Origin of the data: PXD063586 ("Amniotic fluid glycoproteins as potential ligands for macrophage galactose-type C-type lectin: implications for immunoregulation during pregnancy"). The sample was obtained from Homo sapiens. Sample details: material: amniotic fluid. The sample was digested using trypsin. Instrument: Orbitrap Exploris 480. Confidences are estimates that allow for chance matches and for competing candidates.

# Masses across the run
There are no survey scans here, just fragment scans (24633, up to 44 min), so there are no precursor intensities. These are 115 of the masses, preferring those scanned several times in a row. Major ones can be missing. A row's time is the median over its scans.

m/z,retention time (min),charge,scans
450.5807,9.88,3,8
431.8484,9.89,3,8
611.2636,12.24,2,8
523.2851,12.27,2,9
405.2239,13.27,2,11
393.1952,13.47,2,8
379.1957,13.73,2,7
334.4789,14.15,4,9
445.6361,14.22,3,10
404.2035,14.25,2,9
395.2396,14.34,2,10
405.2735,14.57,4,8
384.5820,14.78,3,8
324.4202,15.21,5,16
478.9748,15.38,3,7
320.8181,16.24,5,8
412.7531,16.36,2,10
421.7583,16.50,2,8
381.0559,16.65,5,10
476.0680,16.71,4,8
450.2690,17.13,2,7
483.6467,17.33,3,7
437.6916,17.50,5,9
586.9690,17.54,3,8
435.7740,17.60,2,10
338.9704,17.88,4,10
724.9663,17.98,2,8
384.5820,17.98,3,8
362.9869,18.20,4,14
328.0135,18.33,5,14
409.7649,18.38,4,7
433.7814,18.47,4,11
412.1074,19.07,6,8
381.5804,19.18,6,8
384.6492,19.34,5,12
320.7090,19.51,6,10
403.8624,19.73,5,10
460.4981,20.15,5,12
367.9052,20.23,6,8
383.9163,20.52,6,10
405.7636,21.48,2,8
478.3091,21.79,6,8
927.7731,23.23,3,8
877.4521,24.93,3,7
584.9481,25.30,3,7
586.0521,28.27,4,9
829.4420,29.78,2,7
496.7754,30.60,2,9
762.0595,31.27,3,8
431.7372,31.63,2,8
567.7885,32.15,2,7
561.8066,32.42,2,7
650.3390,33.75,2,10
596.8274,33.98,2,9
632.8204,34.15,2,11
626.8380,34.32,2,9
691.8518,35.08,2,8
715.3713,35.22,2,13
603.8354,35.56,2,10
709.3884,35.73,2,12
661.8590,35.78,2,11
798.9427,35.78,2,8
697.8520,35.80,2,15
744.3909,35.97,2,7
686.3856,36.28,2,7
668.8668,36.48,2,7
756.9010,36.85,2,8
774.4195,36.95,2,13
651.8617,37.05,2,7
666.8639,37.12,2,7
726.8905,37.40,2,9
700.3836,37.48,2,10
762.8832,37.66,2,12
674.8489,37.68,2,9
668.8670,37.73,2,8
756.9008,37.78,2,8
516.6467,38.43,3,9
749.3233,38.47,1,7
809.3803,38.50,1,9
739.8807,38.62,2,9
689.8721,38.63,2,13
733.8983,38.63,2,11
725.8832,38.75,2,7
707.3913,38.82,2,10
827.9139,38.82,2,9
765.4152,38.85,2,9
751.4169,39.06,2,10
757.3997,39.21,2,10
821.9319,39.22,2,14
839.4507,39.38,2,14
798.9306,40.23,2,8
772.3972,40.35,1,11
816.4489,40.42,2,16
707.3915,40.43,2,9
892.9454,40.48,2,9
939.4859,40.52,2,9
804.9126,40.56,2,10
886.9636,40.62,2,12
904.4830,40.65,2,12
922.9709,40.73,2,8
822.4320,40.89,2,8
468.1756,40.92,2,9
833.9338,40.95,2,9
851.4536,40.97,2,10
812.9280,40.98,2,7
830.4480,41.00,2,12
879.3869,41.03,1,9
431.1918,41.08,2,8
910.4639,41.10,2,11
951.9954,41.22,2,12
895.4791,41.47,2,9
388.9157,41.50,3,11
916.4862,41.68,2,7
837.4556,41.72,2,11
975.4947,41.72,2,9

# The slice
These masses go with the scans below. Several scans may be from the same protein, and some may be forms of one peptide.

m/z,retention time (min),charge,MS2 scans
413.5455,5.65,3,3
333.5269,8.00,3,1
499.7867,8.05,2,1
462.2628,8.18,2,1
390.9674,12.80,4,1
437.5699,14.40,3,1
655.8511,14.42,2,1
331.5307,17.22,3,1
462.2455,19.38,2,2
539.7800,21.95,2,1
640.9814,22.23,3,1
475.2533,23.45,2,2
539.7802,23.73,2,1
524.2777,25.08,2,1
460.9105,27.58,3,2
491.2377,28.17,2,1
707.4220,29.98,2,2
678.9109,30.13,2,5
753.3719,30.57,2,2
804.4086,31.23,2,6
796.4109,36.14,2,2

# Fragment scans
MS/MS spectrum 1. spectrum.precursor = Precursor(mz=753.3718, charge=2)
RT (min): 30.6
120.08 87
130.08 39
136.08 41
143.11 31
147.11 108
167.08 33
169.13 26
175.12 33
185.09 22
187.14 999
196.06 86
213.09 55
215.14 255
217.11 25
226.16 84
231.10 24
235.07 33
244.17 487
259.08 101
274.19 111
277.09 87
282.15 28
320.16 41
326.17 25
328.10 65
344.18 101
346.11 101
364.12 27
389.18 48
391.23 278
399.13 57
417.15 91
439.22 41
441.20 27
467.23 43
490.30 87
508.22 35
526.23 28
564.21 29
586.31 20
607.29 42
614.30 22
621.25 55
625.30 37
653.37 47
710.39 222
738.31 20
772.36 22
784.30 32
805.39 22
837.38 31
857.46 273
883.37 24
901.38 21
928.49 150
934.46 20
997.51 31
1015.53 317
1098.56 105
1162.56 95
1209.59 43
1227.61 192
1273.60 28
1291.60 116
Best candidate: TIEM[+15.9949]SAFGYVFPK
Chance of being right: 0.99
Other contenders: none found
From: Apolipoprotein B-100 (APOB, P04114)
Peaks accounted for: 120.08 -> F immonium; 136.08 -> Y immonium; 147.11 -> y1; 187.14 -> a2; 215.14 -> b2; 226.16 -> y2-H2O; 235.07 -> int(M[+15.9949]S); 244.17 -> y2; 259.08 -> int(EM[+15.9949]-H2O); 277.09 -> int(EM[+15.9949]); 320.16 -> int(GYV); 326.17 -> b3-H2O; 344.18 -> b3; 346.11 -> int(EM[+15.9949]S-H2O); 364.12 -> int(EM[+15.9949]S); 391.23 -> y3; 467.23 -> int(FGYV); 490.30 -> y4; 653.37 -> y5; 710.39 -> y6; 857.46 -> y7; 928.49 -> y8; 997.51 -> y9-H2O; 1015.53 -> y9; 1098.56 -> y10-CH4SO; 1162.56 -> y10; 1227.61 -> y11-CH4SO; 1273.60 -> y11-H2O; 1291.60 -> y11

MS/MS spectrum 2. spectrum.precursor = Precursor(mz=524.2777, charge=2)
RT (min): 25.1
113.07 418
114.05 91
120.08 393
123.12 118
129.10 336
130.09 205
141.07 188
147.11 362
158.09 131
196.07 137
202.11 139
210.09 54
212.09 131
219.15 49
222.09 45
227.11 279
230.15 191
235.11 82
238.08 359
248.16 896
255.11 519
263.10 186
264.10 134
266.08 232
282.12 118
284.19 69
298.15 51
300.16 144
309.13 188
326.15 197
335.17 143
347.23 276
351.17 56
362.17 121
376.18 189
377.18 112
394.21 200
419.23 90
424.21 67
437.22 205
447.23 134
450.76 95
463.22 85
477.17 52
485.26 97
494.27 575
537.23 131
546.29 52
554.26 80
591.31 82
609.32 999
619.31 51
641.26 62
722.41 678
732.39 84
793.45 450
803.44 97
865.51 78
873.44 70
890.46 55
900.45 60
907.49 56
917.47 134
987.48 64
Best candidate: [+26.0157]-NNALDFVTK
Chance of being right: 0.85
Other contenders: none found
From: Apolipoprotein B-100 (APOB, P04114)
Peaks accounted for: 113.07 -> a1; 120.08 -> F immonium; 129.10 -> y1-H2O; 130.09 -> y1-NH3; 141.07 -> b1; 147.11 -> y1; 227.11 -> a2; 230.15 -> y2-H2O; 235.11 -> int(DF-CO); 238.08 -> b2-NH3; 248.16 -> y2; 255.11 -> b2; 263.10 -> int(DF); 298.15 -> a3; 300.16 -> int(ALD); 326.15 -> b3; 347.23 -> y3; 376.18 -> int(LDF); 463.22 -> int(DFVT); 537.23 -> b5-NH3; 554.26 -> b5; 591.31 -> y5-H2O; 609.32 -> y5; 722.41 -> y6; 793.45 -> y7; 890.46 -> y8-NH3; 907.49 -> y8

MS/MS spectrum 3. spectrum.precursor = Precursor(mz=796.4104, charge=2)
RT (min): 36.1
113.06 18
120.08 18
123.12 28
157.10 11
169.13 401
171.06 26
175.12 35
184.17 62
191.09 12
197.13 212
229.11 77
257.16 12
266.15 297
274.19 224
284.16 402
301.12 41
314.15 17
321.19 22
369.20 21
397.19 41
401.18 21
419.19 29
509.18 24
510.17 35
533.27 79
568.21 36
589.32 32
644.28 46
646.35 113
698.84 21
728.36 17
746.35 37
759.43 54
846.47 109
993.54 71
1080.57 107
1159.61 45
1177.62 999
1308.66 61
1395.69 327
Best candidate: [+26.0157]-AVSMPSFSILGSDVR
Chance of being right: 0.85
Other contenders: none found
From: Apolipoprotein B-100 (APOB, P04114)
Peaks accounted for: 120.08 -> F immonium; 169.13 -> a2; 175.12 -> y1; 197.13 -> b2; 257.16 -> y2-NH3; 266.15 -> b3-H2O; 274.19 -> y2; 284.16 -> b3; 397.19 -> b4-H2O; 419.19 -> int(PSFS); 533.27 -> y5; 589.32 -> y11^2; 646.35 -> y6; 746.35 -> b7; 759.43 -> y7; 846.47 -> y8; 993.54 -> y9; 1080.57 -> y10; 1159.61 -> y11-H2O; 1177.62 -> y11; 1308.66 -> y12; 1395.69 -> y13

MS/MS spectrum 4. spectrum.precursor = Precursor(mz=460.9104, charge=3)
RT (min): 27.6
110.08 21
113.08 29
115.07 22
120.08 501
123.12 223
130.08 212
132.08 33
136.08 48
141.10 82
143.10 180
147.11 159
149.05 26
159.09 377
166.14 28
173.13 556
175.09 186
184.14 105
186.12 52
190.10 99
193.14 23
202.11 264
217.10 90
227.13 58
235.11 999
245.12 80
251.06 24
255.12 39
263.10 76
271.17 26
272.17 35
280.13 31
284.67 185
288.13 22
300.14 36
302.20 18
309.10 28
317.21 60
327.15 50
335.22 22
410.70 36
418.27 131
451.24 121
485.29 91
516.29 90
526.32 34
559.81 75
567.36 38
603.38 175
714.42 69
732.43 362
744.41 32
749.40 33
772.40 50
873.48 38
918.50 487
Best candidate: DFSLWEK[+57.0215]TGLK
Chance of being right: 0.90
Other contenders: none found
From: Apolipoprotein B-100 (APOB, P04114)
Peaks accounted for: 120.08 -> F immonium; 159.09 -> W immonium; 235.11 -> a2; 263.10 -> b2; 302.20 -> y5^2; 418.27 -> y4; 451.24 -> y7-NH3^2; 516.29 -> y8^2; 559.81 -> y9^2; 603.38 -> y5; 714.42 -> y6-H2O; 732.43 -> y6; 918.50 -> y7

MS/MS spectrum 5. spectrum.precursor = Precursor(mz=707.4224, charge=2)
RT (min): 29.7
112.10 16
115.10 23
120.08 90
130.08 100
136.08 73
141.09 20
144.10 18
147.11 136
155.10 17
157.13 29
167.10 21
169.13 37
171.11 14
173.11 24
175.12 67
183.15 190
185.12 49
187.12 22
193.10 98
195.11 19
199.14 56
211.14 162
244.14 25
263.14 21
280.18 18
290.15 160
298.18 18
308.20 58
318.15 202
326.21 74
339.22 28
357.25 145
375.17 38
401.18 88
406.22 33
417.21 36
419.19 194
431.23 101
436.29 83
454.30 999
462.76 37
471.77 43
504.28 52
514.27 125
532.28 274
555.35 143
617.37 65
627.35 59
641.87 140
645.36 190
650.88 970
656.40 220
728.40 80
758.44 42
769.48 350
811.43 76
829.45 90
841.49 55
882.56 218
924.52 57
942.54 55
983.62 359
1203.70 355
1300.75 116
Best candidate: no reliable match

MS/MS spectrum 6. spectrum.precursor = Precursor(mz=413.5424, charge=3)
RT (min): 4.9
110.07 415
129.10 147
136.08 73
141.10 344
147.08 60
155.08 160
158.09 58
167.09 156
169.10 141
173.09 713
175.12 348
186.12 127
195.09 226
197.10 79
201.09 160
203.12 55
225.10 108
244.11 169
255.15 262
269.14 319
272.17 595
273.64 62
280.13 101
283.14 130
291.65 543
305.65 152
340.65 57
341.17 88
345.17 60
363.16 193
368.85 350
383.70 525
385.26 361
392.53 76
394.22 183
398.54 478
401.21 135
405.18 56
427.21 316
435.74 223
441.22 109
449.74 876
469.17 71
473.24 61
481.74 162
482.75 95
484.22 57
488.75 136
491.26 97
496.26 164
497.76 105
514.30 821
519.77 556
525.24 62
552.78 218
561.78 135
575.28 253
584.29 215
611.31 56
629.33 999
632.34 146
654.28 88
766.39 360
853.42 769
Best candidate: AEK[+57.0215]SHDELPR
Chance of being right: 0.75
Other contenders: none found
From: Apolipoprotein B-100 (APOB, P04114), if the peptide is right
Peaks accounted for: 110.07 -> H immonium; 158.09 -> y1-NH3; 173.09 -> a2; 175.12 -> y1; 201.09 -> b2; 225.10 -> int(SH); 255.15 -> y2-NH3; 272.17 -> y2; 305.65 -> b5^2; 363.16 -> b6^2; 385.26 -> y3; 427.21 -> y7^2; 469.17 -> int(SHDE); 473.24 -> b4; 484.22 -> b8^2; 514.30 -> y4; 519.77 -> y8^2; 525.24 -> int(K[+57.0215]SHD); 575.28 -> y9-H2O^2; 584.29 -> y9^2; 611.31 -> y5-H2O; 629.33 -> y5; 766.39 -> y6; 853.42 -> y7

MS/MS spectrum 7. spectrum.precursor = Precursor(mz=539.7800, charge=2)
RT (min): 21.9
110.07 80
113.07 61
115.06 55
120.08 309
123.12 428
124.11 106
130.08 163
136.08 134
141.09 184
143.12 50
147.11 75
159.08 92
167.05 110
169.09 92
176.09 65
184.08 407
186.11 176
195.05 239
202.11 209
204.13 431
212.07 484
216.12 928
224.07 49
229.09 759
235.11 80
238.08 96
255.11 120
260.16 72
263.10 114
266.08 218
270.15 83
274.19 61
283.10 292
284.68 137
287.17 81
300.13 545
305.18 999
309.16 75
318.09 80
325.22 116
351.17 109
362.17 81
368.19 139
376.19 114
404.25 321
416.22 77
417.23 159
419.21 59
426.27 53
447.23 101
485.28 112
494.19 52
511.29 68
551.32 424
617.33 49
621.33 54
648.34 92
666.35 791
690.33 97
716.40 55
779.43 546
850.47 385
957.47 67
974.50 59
Best candidate: none found

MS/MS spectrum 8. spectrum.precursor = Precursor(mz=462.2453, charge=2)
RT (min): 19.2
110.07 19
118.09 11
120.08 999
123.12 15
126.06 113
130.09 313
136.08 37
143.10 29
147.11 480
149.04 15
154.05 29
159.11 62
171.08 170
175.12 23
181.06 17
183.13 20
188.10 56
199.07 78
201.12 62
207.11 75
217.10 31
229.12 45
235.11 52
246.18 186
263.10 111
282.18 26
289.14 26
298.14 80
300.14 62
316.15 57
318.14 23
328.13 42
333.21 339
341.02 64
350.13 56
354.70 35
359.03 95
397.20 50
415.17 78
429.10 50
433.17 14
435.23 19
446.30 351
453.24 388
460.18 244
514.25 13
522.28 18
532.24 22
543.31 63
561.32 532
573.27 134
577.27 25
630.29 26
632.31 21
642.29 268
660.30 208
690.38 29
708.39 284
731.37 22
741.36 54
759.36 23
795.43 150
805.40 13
Best candidate: QSFDLSVK
Chance of being right: 0.99
Other contenders: none found
From: Apolipoprotein B-100 (APOB, P04114)
Peaks accounted for: 120.08 -> F immonium; 130.09 -> y1-NH3; 147.11 -> y1; 188.10 -> a2; 199.07 -> b2-NH3; 201.12 -> int(LS); 235.11 -> int(SF); 246.18 -> y2; 263.10 -> int(FD); 316.15 -> int(DLS); 333.21 -> y3; 350.13 -> int(SFD); 354.70 -> y6^2; 446.30 -> y4; 453.24 -> p-H2O^2; 460.18 -> b4-H2O; 543.31 -> y5-H2O; 561.32 -> y5; 573.27 -> b5-H2O; 660.30 -> b6-H2O; 690.38 -> y6-H2O; 708.39 -> y6; 759.36 -> b7-H2O; 795.43 -> y7

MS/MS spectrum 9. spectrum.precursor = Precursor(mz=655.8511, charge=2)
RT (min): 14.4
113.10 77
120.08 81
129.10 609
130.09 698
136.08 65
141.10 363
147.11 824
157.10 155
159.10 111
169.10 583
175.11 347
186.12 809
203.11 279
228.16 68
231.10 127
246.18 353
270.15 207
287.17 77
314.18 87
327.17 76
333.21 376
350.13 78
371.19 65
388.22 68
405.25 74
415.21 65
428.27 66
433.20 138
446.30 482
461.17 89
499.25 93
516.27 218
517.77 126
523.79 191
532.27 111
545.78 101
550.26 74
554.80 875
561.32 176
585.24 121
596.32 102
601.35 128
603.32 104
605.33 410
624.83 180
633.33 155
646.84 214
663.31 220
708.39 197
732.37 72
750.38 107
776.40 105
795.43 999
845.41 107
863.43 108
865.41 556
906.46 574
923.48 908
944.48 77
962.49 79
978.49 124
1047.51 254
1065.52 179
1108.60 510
Compared with scan 8, the neutral mass is about 387.21 Da heavier. Shared peaks include scan 8's y1, y2, y3, y4, y5, y6 and y7.
Best candidate: TTK[+57.0215]QSFDLSVK
Chance of being right: 0.90
Other contenders: none found
From: Apolipoprotein B-100 (APOB, P04114)
Peaks accounted for: 120.08 -> F immonium; 129.10 -> y1-H2O; 130.09 -> y1-NH3; 147.11 -> y1; 175.11 -> a2; 246.18 -> y2; 287.17 -> int(TK[+57.0215]); 314.18 -> int(K[+57.0215]Q); 333.21 -> y3; 350.13 -> int(SFD); 371.19 -> b3-NH3; 388.22 -> b3; 433.20 -> b7^2; 446.30 -> y4; 499.25 -> b4-NH3; 516.27 -> b4; 554.80 -> y9^2; 561.32 -> y5; 596.32 -> y10-H2O^2; 603.32 -> b5; 605.33 -> y10^2; 646.84 -> p-H2O^2; 708.39 -> y6; 732.37 -> b6-H2O; 750.38 -> b6; 795.43 -> y7; 865.41 -> b7; 906.46 -> y8-NH3; 923.48 -> y8; 978.49 -> b8; 1047.51 -> b9-H2O; 1065.52 -> b9; 1108.60 -> y9

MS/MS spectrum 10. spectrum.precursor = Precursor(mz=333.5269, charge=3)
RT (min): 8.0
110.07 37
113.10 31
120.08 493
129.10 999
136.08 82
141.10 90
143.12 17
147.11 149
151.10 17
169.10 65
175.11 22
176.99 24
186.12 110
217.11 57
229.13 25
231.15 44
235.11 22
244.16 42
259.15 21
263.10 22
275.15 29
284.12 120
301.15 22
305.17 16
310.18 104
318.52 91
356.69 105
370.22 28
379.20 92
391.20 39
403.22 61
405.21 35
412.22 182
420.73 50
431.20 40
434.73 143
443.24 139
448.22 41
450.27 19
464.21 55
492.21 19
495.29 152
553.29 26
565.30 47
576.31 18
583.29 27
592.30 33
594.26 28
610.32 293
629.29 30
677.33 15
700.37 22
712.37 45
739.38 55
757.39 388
Best candidate: IKFDK[+57.0215]YK
Chance of being right: 0.75
Other contenders: none found
From: Apolipoprotein B-100 (APOB, P04114), if the peptide is right
Peaks accounted for: 120.08 -> F immonium; 129.10 -> y1-H2O; 136.08 -> Y immonium; 147.11 -> y1; 186.12 -> b3-H2O^2; 263.10 -> int(FD); 301.15 -> int(DK[+57.0215]); 310.18 -> y2; 379.20 -> y5^2; 391.20 -> int(KFD); 434.73 -> y6-NH3^2; 443.24 -> y6^2; 448.22 -> int(FDK[+57.0215]); 464.21 -> int(DK[+57.0215]Y); 495.29 -> y3; 576.31 -> int(KFDK[+57.0215]); 610.32 -> y4; 739.38 -> y5-H2O; 757.39 -> y5

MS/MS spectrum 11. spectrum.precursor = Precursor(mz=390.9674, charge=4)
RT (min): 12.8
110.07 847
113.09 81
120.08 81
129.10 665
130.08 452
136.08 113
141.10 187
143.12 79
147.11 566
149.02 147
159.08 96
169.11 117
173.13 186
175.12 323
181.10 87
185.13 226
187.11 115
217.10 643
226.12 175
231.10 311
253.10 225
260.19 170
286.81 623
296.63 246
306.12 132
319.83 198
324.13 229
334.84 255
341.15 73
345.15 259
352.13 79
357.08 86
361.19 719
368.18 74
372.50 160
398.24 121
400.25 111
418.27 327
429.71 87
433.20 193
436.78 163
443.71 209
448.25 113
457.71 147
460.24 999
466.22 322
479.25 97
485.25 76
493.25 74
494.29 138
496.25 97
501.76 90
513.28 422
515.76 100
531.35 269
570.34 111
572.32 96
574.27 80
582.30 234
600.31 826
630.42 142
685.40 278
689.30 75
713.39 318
Best candidate: HDAHLNGK[+58.0055]VIGTLK
Chance of being right: 0.70
Other contenders: none found
From: Apolipoprotein B-100 (APOB, P04114), if the peptide is right
Peaks accounted for: 110.07 -> H immonium; 147.11 -> y1; 231.10 -> b4^2; 253.10 -> b2; 260.19 -> y2; 306.12 -> b3-H2O; 324.13 -> b3; 400.25 -> y4-H2O; 418.27 -> y4; 457.71 -> b8-NH3^2; 466.22 -> b8^2; 494.29 -> y9^2; 515.76 -> b9^2; 531.35 -> y5; 574.27 -> b5; 630.42 -> y6

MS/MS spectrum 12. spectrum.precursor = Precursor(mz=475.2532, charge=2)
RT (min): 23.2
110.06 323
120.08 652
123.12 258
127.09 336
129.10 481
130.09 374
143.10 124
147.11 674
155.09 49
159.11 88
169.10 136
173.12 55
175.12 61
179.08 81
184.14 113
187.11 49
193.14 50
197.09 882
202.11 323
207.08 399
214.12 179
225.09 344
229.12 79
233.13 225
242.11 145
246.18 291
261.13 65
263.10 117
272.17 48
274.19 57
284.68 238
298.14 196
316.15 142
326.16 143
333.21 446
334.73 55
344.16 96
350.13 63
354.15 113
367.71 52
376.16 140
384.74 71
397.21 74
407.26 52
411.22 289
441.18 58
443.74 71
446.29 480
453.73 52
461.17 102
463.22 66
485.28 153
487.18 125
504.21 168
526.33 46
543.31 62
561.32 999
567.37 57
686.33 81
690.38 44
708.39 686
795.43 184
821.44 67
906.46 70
Relative to scan 8, the neutral mass is about 26.02 Da heavier. The peaks in common include scan 8's y1, y2, y3, y4, y5, y6 and y7.
Best candidate: [+26.0157]-QSFDLSVK
Chance of being right: 0.85
Other contenders: none found
From: Apolipoprotein B-100 (APOB, P04114)
Peaks accounted for: 120.08 -> F immonium; 127.09 -> a1; 130.09 -> y1-NH3; 147.11 -> y1; 169.10 -> int(SV-H2O); 187.11 -> int(SV); 214.12 -> a2; 225.09 -> b2-NH3; 242.11 -> b2; 246.18 -> y2; 263.10 -> int(FD); 298.14 -> int(DLS-H2O); 316.15 -> int(DLS); 333.21 -> y3; 350.13 -> int(SFD); 446.29 -> y4; 463.22 -> int(SFDL); 487.18 -> b4-NH3; 504.21 -> b4; 543.31 -> y5-H2O; 561.32 -> y5; 690.38 -> y6-H2O; 708.39 -> y6; 795.43 -> y7

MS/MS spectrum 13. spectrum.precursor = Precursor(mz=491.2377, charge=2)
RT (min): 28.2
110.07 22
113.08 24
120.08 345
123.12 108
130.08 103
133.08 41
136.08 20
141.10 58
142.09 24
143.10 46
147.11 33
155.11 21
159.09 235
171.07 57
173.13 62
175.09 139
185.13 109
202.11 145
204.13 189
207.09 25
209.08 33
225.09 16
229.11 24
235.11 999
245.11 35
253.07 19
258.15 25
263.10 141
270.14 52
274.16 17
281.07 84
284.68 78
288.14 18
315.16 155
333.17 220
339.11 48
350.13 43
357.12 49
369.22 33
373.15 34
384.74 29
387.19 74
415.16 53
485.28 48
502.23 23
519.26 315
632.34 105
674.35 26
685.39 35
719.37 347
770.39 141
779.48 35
Best candidate: DFSLWEK[+57.0215]
Chance of being right: 0.50
Other contenders: DFSLWE[+57.0215]K (prob. 0.20)
The site of the modification is ambiguous.
From: Apolipoprotein B-100 (APOB, P04114), if the peptide is right
Peaks accounted for under the best match: 120.08 -> F immonium; 159.09 -> W immonium; 204.13 -> y1; 235.11 -> a2; 263.10 -> b2; 333.17 -> y2; 350.13 -> b3; 502.23 -> y3-NH3; 519.26 -> y3; 632.34 -> y4; 719.37 -> y5

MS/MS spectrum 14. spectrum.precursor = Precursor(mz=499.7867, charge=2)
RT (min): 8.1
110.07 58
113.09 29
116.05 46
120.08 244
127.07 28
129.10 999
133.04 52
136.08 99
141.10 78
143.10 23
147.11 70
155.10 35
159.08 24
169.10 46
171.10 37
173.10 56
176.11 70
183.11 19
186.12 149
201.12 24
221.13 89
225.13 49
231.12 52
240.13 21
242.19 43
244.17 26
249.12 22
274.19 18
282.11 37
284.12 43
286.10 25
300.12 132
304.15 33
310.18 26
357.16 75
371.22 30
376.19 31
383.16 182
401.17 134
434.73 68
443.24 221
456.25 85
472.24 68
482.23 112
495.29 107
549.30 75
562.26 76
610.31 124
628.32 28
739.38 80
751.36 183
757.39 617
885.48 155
Best candidate: IKFDK[+57.0215]YK
Chance of being right: 0.75
Other contenders: none found
From: Apolipoprotein B-100 (APOB, P04114), if the peptide is right
Peaks accounted for: 120.08 -> F immonium; 129.10 -> y1-H2O; 136.08 -> Y immonium; 147.11 -> y1; 242.19 -> b2; 310.18 -> y2; 434.73 -> y6-NH3^2; 443.24 -> y6^2; 495.29 -> y3; 739.38 -> y5-H2O; 757.39 -> y5; 885.48 -> y6

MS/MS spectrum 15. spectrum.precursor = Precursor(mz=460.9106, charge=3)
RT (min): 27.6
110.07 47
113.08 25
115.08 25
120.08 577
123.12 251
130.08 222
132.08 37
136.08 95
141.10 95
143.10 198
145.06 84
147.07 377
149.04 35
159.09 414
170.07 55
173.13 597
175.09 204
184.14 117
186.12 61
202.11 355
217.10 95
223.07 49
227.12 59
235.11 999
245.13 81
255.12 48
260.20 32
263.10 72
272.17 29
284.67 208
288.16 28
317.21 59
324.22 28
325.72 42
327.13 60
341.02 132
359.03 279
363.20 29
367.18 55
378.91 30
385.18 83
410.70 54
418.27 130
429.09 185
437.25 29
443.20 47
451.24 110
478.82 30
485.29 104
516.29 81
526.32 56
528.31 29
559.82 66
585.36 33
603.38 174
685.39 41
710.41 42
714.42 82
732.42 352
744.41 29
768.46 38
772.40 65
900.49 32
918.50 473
Same precursor as scan 4 and at about the same time. Recurring here: scan 4's b2, y4, y5, y6, y7, y8^2 and y9^2.
Best candidate: DFSLWEK[+57.0215]TGLK
Chance of being right: 0.90
Other contenders: none found
From: Apolipoprotein B-100 (APOB, P04114)
Peaks accounted for: 120.08 -> F immonium; 159.09 -> W immonium; 235.11 -> a2; 260.20 -> y2; 263.10 -> b2; 418.27 -> y4; 451.24 -> y7-NH3^2; 516.29 -> y8^2; 559.82 -> y9^2; 603.38 -> y5; 714.42 -> y6-H2O; 732.42 -> y6; 900.49 -> y7-H2O; 918.50 -> y7

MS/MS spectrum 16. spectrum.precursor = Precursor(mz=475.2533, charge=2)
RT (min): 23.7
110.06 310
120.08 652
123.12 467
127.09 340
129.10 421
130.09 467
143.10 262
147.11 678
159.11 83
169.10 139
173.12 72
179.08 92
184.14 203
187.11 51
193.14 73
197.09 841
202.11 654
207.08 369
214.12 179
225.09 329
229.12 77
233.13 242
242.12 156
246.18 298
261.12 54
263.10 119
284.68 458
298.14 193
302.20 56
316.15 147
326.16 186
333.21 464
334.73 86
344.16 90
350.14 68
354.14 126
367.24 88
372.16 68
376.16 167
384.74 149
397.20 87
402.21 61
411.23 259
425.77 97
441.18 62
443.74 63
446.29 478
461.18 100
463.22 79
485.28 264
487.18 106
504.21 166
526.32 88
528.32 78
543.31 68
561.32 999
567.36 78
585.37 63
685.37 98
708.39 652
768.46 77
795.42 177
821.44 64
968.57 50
Same precursor as scan 12 and at about the same time. Recurring here: scan 12's b4, y1, y2, y3, y4, y5, y6 and y7.
Best candidate: [+26.0157]-QSFDLSVK
Chance of being right: 0.85
Other contenders: none found
From: Apolipoprotein B-100 (APOB, P04114)
Peaks accounted for: 120.08 -> F immonium; 127.09 -> a1; 130.09 -> y1-NH3; 147.11 -> y1; 214.12 -> a2; 225.09 -> b2-NH3; 229.12 -> int(DL); 242.12 -> b2; 246.18 -> y2; 263.10 -> int(FD); 298.14 -> int(DLS-H2O); 316.15 -> int(DLS); 333.21 -> y3; 372.16 -> b3-NH3; 446.29 -> y4; 463.22 -> int(SFDL); 487.18 -> b4-NH3; 504.21 -> b4; 543.31 -> y5-H2O; 561.32 -> y5; 708.39 -> y6; 795.42 -> y7

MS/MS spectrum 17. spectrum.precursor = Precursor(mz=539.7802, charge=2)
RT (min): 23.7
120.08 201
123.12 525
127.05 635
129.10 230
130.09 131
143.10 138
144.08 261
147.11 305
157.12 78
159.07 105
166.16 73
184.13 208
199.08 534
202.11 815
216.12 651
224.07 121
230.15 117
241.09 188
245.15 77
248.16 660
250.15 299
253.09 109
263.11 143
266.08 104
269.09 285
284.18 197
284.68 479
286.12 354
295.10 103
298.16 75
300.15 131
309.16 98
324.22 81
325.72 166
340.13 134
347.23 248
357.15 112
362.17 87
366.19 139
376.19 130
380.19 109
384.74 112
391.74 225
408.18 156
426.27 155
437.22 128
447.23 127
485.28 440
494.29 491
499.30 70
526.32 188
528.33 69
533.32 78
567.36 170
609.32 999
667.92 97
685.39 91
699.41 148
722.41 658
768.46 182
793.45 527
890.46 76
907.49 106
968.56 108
Relative to scan 2, the neutral mass is about 31.01 Da heavier. Shared peaks include scan 2's y1, y2, y3, y5, y6, y7 and y8. Shifted by that mass: scan 2's b2 to 286.12, b3 to 357.15.
Best candidate: [+57.0215]-NNALDFVTK
Chance of being right: 0.80
Other contenders: none found
From: Apolipoprotein B-100 (APOB, P04114), if the peptide is right
Peaks accounted for: 120.08 -> F immonium; 129.10 -> y1-H2O; 130.09 -> y1-NH3; 144.08 -> a1; 147.11 -> y1; 230.15 -> y2-H2O; 248.16 -> y2; 269.09 -> b2-NH3; 286.12 -> b2; 300.15 -> int(ALD); 340.13 -> b3-NH3; 347.23 -> y3; 357.15 -> b3; 376.19 -> int(LDF); 609.32 -> y5; 722.41 -> y6; 793.45 -> y7; 890.46 -> y8-NH3; 907.49 -> y8

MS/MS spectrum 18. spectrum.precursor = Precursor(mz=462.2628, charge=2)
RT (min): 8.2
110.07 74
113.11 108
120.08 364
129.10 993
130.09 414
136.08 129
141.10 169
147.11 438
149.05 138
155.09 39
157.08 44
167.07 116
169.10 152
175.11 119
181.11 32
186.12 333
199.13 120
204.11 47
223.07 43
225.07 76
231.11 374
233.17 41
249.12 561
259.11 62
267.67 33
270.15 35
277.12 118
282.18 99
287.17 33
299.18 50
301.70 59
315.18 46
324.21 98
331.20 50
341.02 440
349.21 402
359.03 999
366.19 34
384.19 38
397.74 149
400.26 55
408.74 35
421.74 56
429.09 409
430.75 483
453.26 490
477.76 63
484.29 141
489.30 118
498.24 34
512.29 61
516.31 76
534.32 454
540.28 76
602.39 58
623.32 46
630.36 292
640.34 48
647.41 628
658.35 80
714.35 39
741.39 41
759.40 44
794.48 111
Best candidate: EFLK[+57.0215]TTK
Chance of being right: 0.90
Other contenders: none found
From: Apolipoprotein B-100 (APOB, P04114)
Peaks accounted for: 120.08 -> F immonium; 129.10 -> y1-H2O; 147.11 -> y1; 249.12 -> a2; 259.11 -> b2-H2O; 267.67 -> y4^2; 277.12 -> b2; 324.21 -> y5^2; 331.20 -> y3-H2O; 349.21 -> y3; 397.74 -> y6^2; 400.26 -> int(LK[+57.0215]T); 453.26 -> p-H2O^2; 516.31 -> y4-H2O; 534.32 -> y4; 647.41 -> y5; 658.35 -> b5-H2O; 759.40 -> b6-H2O; 794.48 -> y6

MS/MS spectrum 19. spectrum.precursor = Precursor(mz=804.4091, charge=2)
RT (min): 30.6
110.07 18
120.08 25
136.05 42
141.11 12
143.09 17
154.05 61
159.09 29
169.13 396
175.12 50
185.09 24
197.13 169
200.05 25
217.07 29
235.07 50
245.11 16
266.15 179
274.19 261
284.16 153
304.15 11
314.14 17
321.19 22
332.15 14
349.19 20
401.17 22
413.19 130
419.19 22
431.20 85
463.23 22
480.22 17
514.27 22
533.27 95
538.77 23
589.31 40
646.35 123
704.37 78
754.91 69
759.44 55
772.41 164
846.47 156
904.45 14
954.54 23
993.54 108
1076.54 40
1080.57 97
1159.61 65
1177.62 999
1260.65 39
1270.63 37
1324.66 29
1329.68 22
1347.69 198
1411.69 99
Against scan 3, the neutral mass is about 16.00 Da heavier. The peaks in common include scan 3's y5, y6, y7, y8, y9, y10, y11 and y11^2. Shifted by that mass: that scan's y12 to 1324.66, y13 to 1411.69.
Best candidate: [+26.0157]-AVSM[+15.9949]PSFSILGSDVR
Chance of being right: 0.85
Other contenders: none found
From: Apolipoprotein B-100 (APOB, P04114)
Peaks accounted for: 120.08 -> F immonium; 169.13 -> a2; 175.12 -> y1; 185.09 -> int(PS); 197.13 -> b2; 235.07 -> int(SM[+15.9949]); 266.15 -> b3-H2O; 274.19 -> y2; 284.16 -> b3; 413.19 -> b4-H2O; 431.20 -> b4; 533.27 -> y5; 589.31 -> y11^2; 646.35 -> y6; 759.44 -> y7; 772.41 -> p-CH4SO^2; 846.47 -> y8; 993.54 -> y9; 1080.57 -> y10; 1159.61 -> y11-H2O; 1177.62 -> y11; 1260.65 -> y12-CH4SO; 1270.63 -> b13-CH4SO; 1324.66 -> y12; 1347.69 -> y13-CH4SO; 1411.69 -> y13

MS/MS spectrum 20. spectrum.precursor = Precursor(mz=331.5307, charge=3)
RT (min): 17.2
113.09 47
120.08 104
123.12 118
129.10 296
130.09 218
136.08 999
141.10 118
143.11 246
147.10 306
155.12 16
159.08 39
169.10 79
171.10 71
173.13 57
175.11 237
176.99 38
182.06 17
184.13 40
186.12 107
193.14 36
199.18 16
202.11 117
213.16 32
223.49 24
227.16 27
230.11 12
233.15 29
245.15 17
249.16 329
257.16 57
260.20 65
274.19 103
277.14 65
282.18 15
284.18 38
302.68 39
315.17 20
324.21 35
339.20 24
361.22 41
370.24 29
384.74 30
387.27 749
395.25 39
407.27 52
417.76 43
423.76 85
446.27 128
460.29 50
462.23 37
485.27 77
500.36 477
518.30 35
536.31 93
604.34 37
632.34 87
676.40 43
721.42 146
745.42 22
Best candidate: TGLK[+57.0215]EFLK
Chance of being right: 0.40
Other contenders: none found
From: Apolipoprotein B-100 (APOB, P04114), if the peptide is right
Peaks accounted for: 120.08 -> F immonium; 129.10 -> y1-H2O; 130.09 -> y1-NH3; 159.08 -> b2; 260.20 -> y2; 361.22 -> y5^2; 407.27 -> y3; 417.76 -> y6^2; 446.27 -> y7^2; 518.30 -> y4-H2O; 536.31 -> y4; 721.42 -> y5

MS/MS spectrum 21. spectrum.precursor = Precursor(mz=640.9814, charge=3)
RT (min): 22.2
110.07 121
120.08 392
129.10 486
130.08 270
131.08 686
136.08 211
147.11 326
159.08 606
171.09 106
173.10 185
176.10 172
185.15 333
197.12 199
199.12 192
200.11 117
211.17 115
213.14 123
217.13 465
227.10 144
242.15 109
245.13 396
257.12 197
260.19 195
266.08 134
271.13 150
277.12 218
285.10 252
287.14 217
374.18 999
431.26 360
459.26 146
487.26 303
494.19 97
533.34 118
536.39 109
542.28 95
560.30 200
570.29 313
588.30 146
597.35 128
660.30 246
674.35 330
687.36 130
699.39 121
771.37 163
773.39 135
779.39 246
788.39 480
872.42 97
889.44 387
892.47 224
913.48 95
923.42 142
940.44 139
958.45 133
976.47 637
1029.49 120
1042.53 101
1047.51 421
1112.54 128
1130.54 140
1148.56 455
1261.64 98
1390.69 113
Best candidate: SAQPFEITASTNNEGNLK
Chance of being right: 0.99
Other contenders: none found
From: Apolipoprotein B-100 (APOB, P04114)
Peaks accounted for: 120.08 -> F immonium; 131.08 -> a2; 147.11 -> y1; 159.08 -> b2; 245.13 -> int(PF); 287.14 -> b3; 431.26 -> y4; 560.30 -> y5; 588.30 -> int(PFEIT); 660.30 -> b6; 674.35 -> y6; 771.37 -> y7-NH3; 773.39 -> b7; 788.39 -> y7; 872.42 -> y8-NH3; 889.44 -> y8; 958.45 -> y9-H2O; 976.47 -> y9; 1029.49 -> y10-H2O; 1047.51 -> y10; 1130.54 -> y11-H2O; 1148.56 -> y11; 1261.64 -> y12; 1390.69 -> y13

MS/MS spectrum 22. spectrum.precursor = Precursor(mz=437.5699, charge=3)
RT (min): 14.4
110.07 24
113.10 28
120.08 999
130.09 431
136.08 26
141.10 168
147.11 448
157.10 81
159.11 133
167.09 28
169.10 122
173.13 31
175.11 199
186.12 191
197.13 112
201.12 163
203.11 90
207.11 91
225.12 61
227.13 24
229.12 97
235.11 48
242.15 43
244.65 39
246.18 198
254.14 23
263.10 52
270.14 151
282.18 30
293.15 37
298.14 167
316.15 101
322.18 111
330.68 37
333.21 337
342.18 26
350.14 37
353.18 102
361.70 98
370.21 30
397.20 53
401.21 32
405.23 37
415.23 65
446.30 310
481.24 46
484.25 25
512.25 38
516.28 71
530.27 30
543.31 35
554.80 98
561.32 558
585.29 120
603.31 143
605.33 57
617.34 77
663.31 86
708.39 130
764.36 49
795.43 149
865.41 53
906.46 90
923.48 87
The same neutral mass as scan 9, in a different charge state and at about the same time. The peaks in common include that scan's y3, y4, y5, y6, y7, y8, y9^2 and y10^2.
Best candidate: TTK[+57.0215]QSFDLSVK
Chance of being right: 0.85
Other contenders: none found
From: Apolipoprotein B-100 (APOB, P04114)
Peaks accounted for: 120.08 -> F immonium; 130.09 -> y1-NH3; 147.11 -> y1; 175.11 -> a2; 229.12 -> int(DL); 246.18 -> y2; 263.10 -> int(FD); 293.15 -> b5-H2O^2; 298.14 -> int(DLS-H2O); 316.15 -> int(DLS); 333.21 -> y3; 350.14 -> int(SFD); 370.21 -> b3-H2O; 401.21 -> int(K[+57.0215]QS); 446.30 -> y4; 481.24 -> b8-NH3^2; 516.28 -> b4; 543.31 -> y5-H2O; 554.80 -> y9^2; 561.32 -> y5; 585.29 -> b5-H2O; 603.31 -> b5; 605.33 -> y10^2; 708.39 -> y6; 795.43 -> y7; 865.41 -> b7; 906.46 -> y8-NH3; 923.48 -> y8

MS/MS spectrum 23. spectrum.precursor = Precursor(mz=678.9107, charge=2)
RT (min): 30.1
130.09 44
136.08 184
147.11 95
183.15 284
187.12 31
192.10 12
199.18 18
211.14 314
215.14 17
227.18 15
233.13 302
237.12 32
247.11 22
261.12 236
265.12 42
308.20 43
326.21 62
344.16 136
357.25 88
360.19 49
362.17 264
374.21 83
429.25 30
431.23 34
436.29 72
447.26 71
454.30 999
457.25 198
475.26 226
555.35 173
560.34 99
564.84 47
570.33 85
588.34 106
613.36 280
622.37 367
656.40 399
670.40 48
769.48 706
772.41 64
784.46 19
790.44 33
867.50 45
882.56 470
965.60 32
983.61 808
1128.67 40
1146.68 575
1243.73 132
Best candidate: LPYTIITTPPLK
Chance of being right: 0.99
Other contenders: none found
From: Apolipoprotein B-100 (APOB, P04114)
Peaks accounted for: 130.09 -> y1-NH3; 136.08 -> Y immonium; 147.11 -> y1; 183.15 -> a2; 199.18 -> int(II-CO); 211.14 -> b2; 215.14 -> int(TI); 227.18 -> int(II); 233.13 -> int(PY-CO); 237.12 -> int(YT-CO); 247.11 -> int(YT-H2O); 261.12 -> int(PY); 265.12 -> int(YT); 308.20 -> int(PPL); 344.16 -> int(PYT-H2O); 357.25 -> y3; 362.17 -> int(PYT); 374.21 -> b3; 436.29 -> y4-H2O; 447.26 -> a4; 454.30 -> y4; 457.25 -> b4-H2O; 475.26 -> b4; 555.35 -> y5; 560.34 -> a5; 564.84 -> y10-H2O^2; 570.33 -> b5-H2O; 588.34 -> b5; 613.36 -> y11-H2O^2; 622.37 -> y11^2; 656.40 -> y6; 670.40 -> p-NH3^2; 769.48 -> y7; 784.46 -> b7-H2O; 882.56 -> y8; 965.60 -> y9-H2O; 983.61 -> y9; 1128.67 -> y10-H2O; 1146.68 -> y10; 1243.73 -> y11

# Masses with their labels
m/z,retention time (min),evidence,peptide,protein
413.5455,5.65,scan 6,AEK[+57.0215]SHDELPR (uncertain),"APOB, if the peptide is right"
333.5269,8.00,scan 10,IKFDK[+57.0215]YK (uncertain),"APOB, if the peptide is right"
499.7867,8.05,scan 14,IKFDK[+57.0215]YK (uncertain),"APOB, if the peptide is right"
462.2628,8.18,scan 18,EFLK[+57.0215]TTK,APOB
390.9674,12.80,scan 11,HDAHLNGK[+58.0055]VIGTLK (uncertain),"APOB, if the peptide is right"
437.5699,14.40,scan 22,TTK[+57.0215]QSFDLSVK,APOB
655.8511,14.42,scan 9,TTK[+57.0215]QSFDLSVK,APOB
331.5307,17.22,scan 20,TGLK[+57.0215]EFLK (only a guess),"APOB, if the peptide is right"
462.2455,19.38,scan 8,QSFDLSVK,APOB
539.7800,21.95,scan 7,no label,-
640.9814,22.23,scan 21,SAQPFEITASTNNEGNLK,APOB
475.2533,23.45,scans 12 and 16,[+26.0157]-QSFDLSVK,APOB
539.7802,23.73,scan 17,[+57.0215]-NNALDFVTK (uncertain),"APOB, if the peptide is right"
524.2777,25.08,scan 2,[+26.0157]-NNALDFVTK,APOB
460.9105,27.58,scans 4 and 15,DFSLWEK[+57.0215]TGLK,APOB
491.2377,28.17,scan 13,DFSLWEK[+57.0215] (only a guess),"APOB, if the peptide is right"
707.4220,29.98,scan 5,no label,-
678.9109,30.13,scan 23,LPYTIITTPPLK,APOB
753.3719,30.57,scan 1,TIEM[+15.9949]SAFGYVFPK,APOB
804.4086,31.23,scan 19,[+26.0157]-AVSM[+15.9949]PSFSILGSDVR,APOB
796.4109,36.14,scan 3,[+26.0157]-AVSMPSFSILGSDVR,APOB

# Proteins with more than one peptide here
- Scans 1, 2, 3, 4, 8, 9, 12, 15, 16, 18, 19, 21, 22 and 23: 9 peptides of Apolipoprotein B-100 (APOB, P04114). These scans cover residues 3040-3057, 3137-3174, 3213-3221 and 3264-3291 of its 4563 residues. Scans 6, 10, 11, 13, 14, 17 and 20 may belong here too.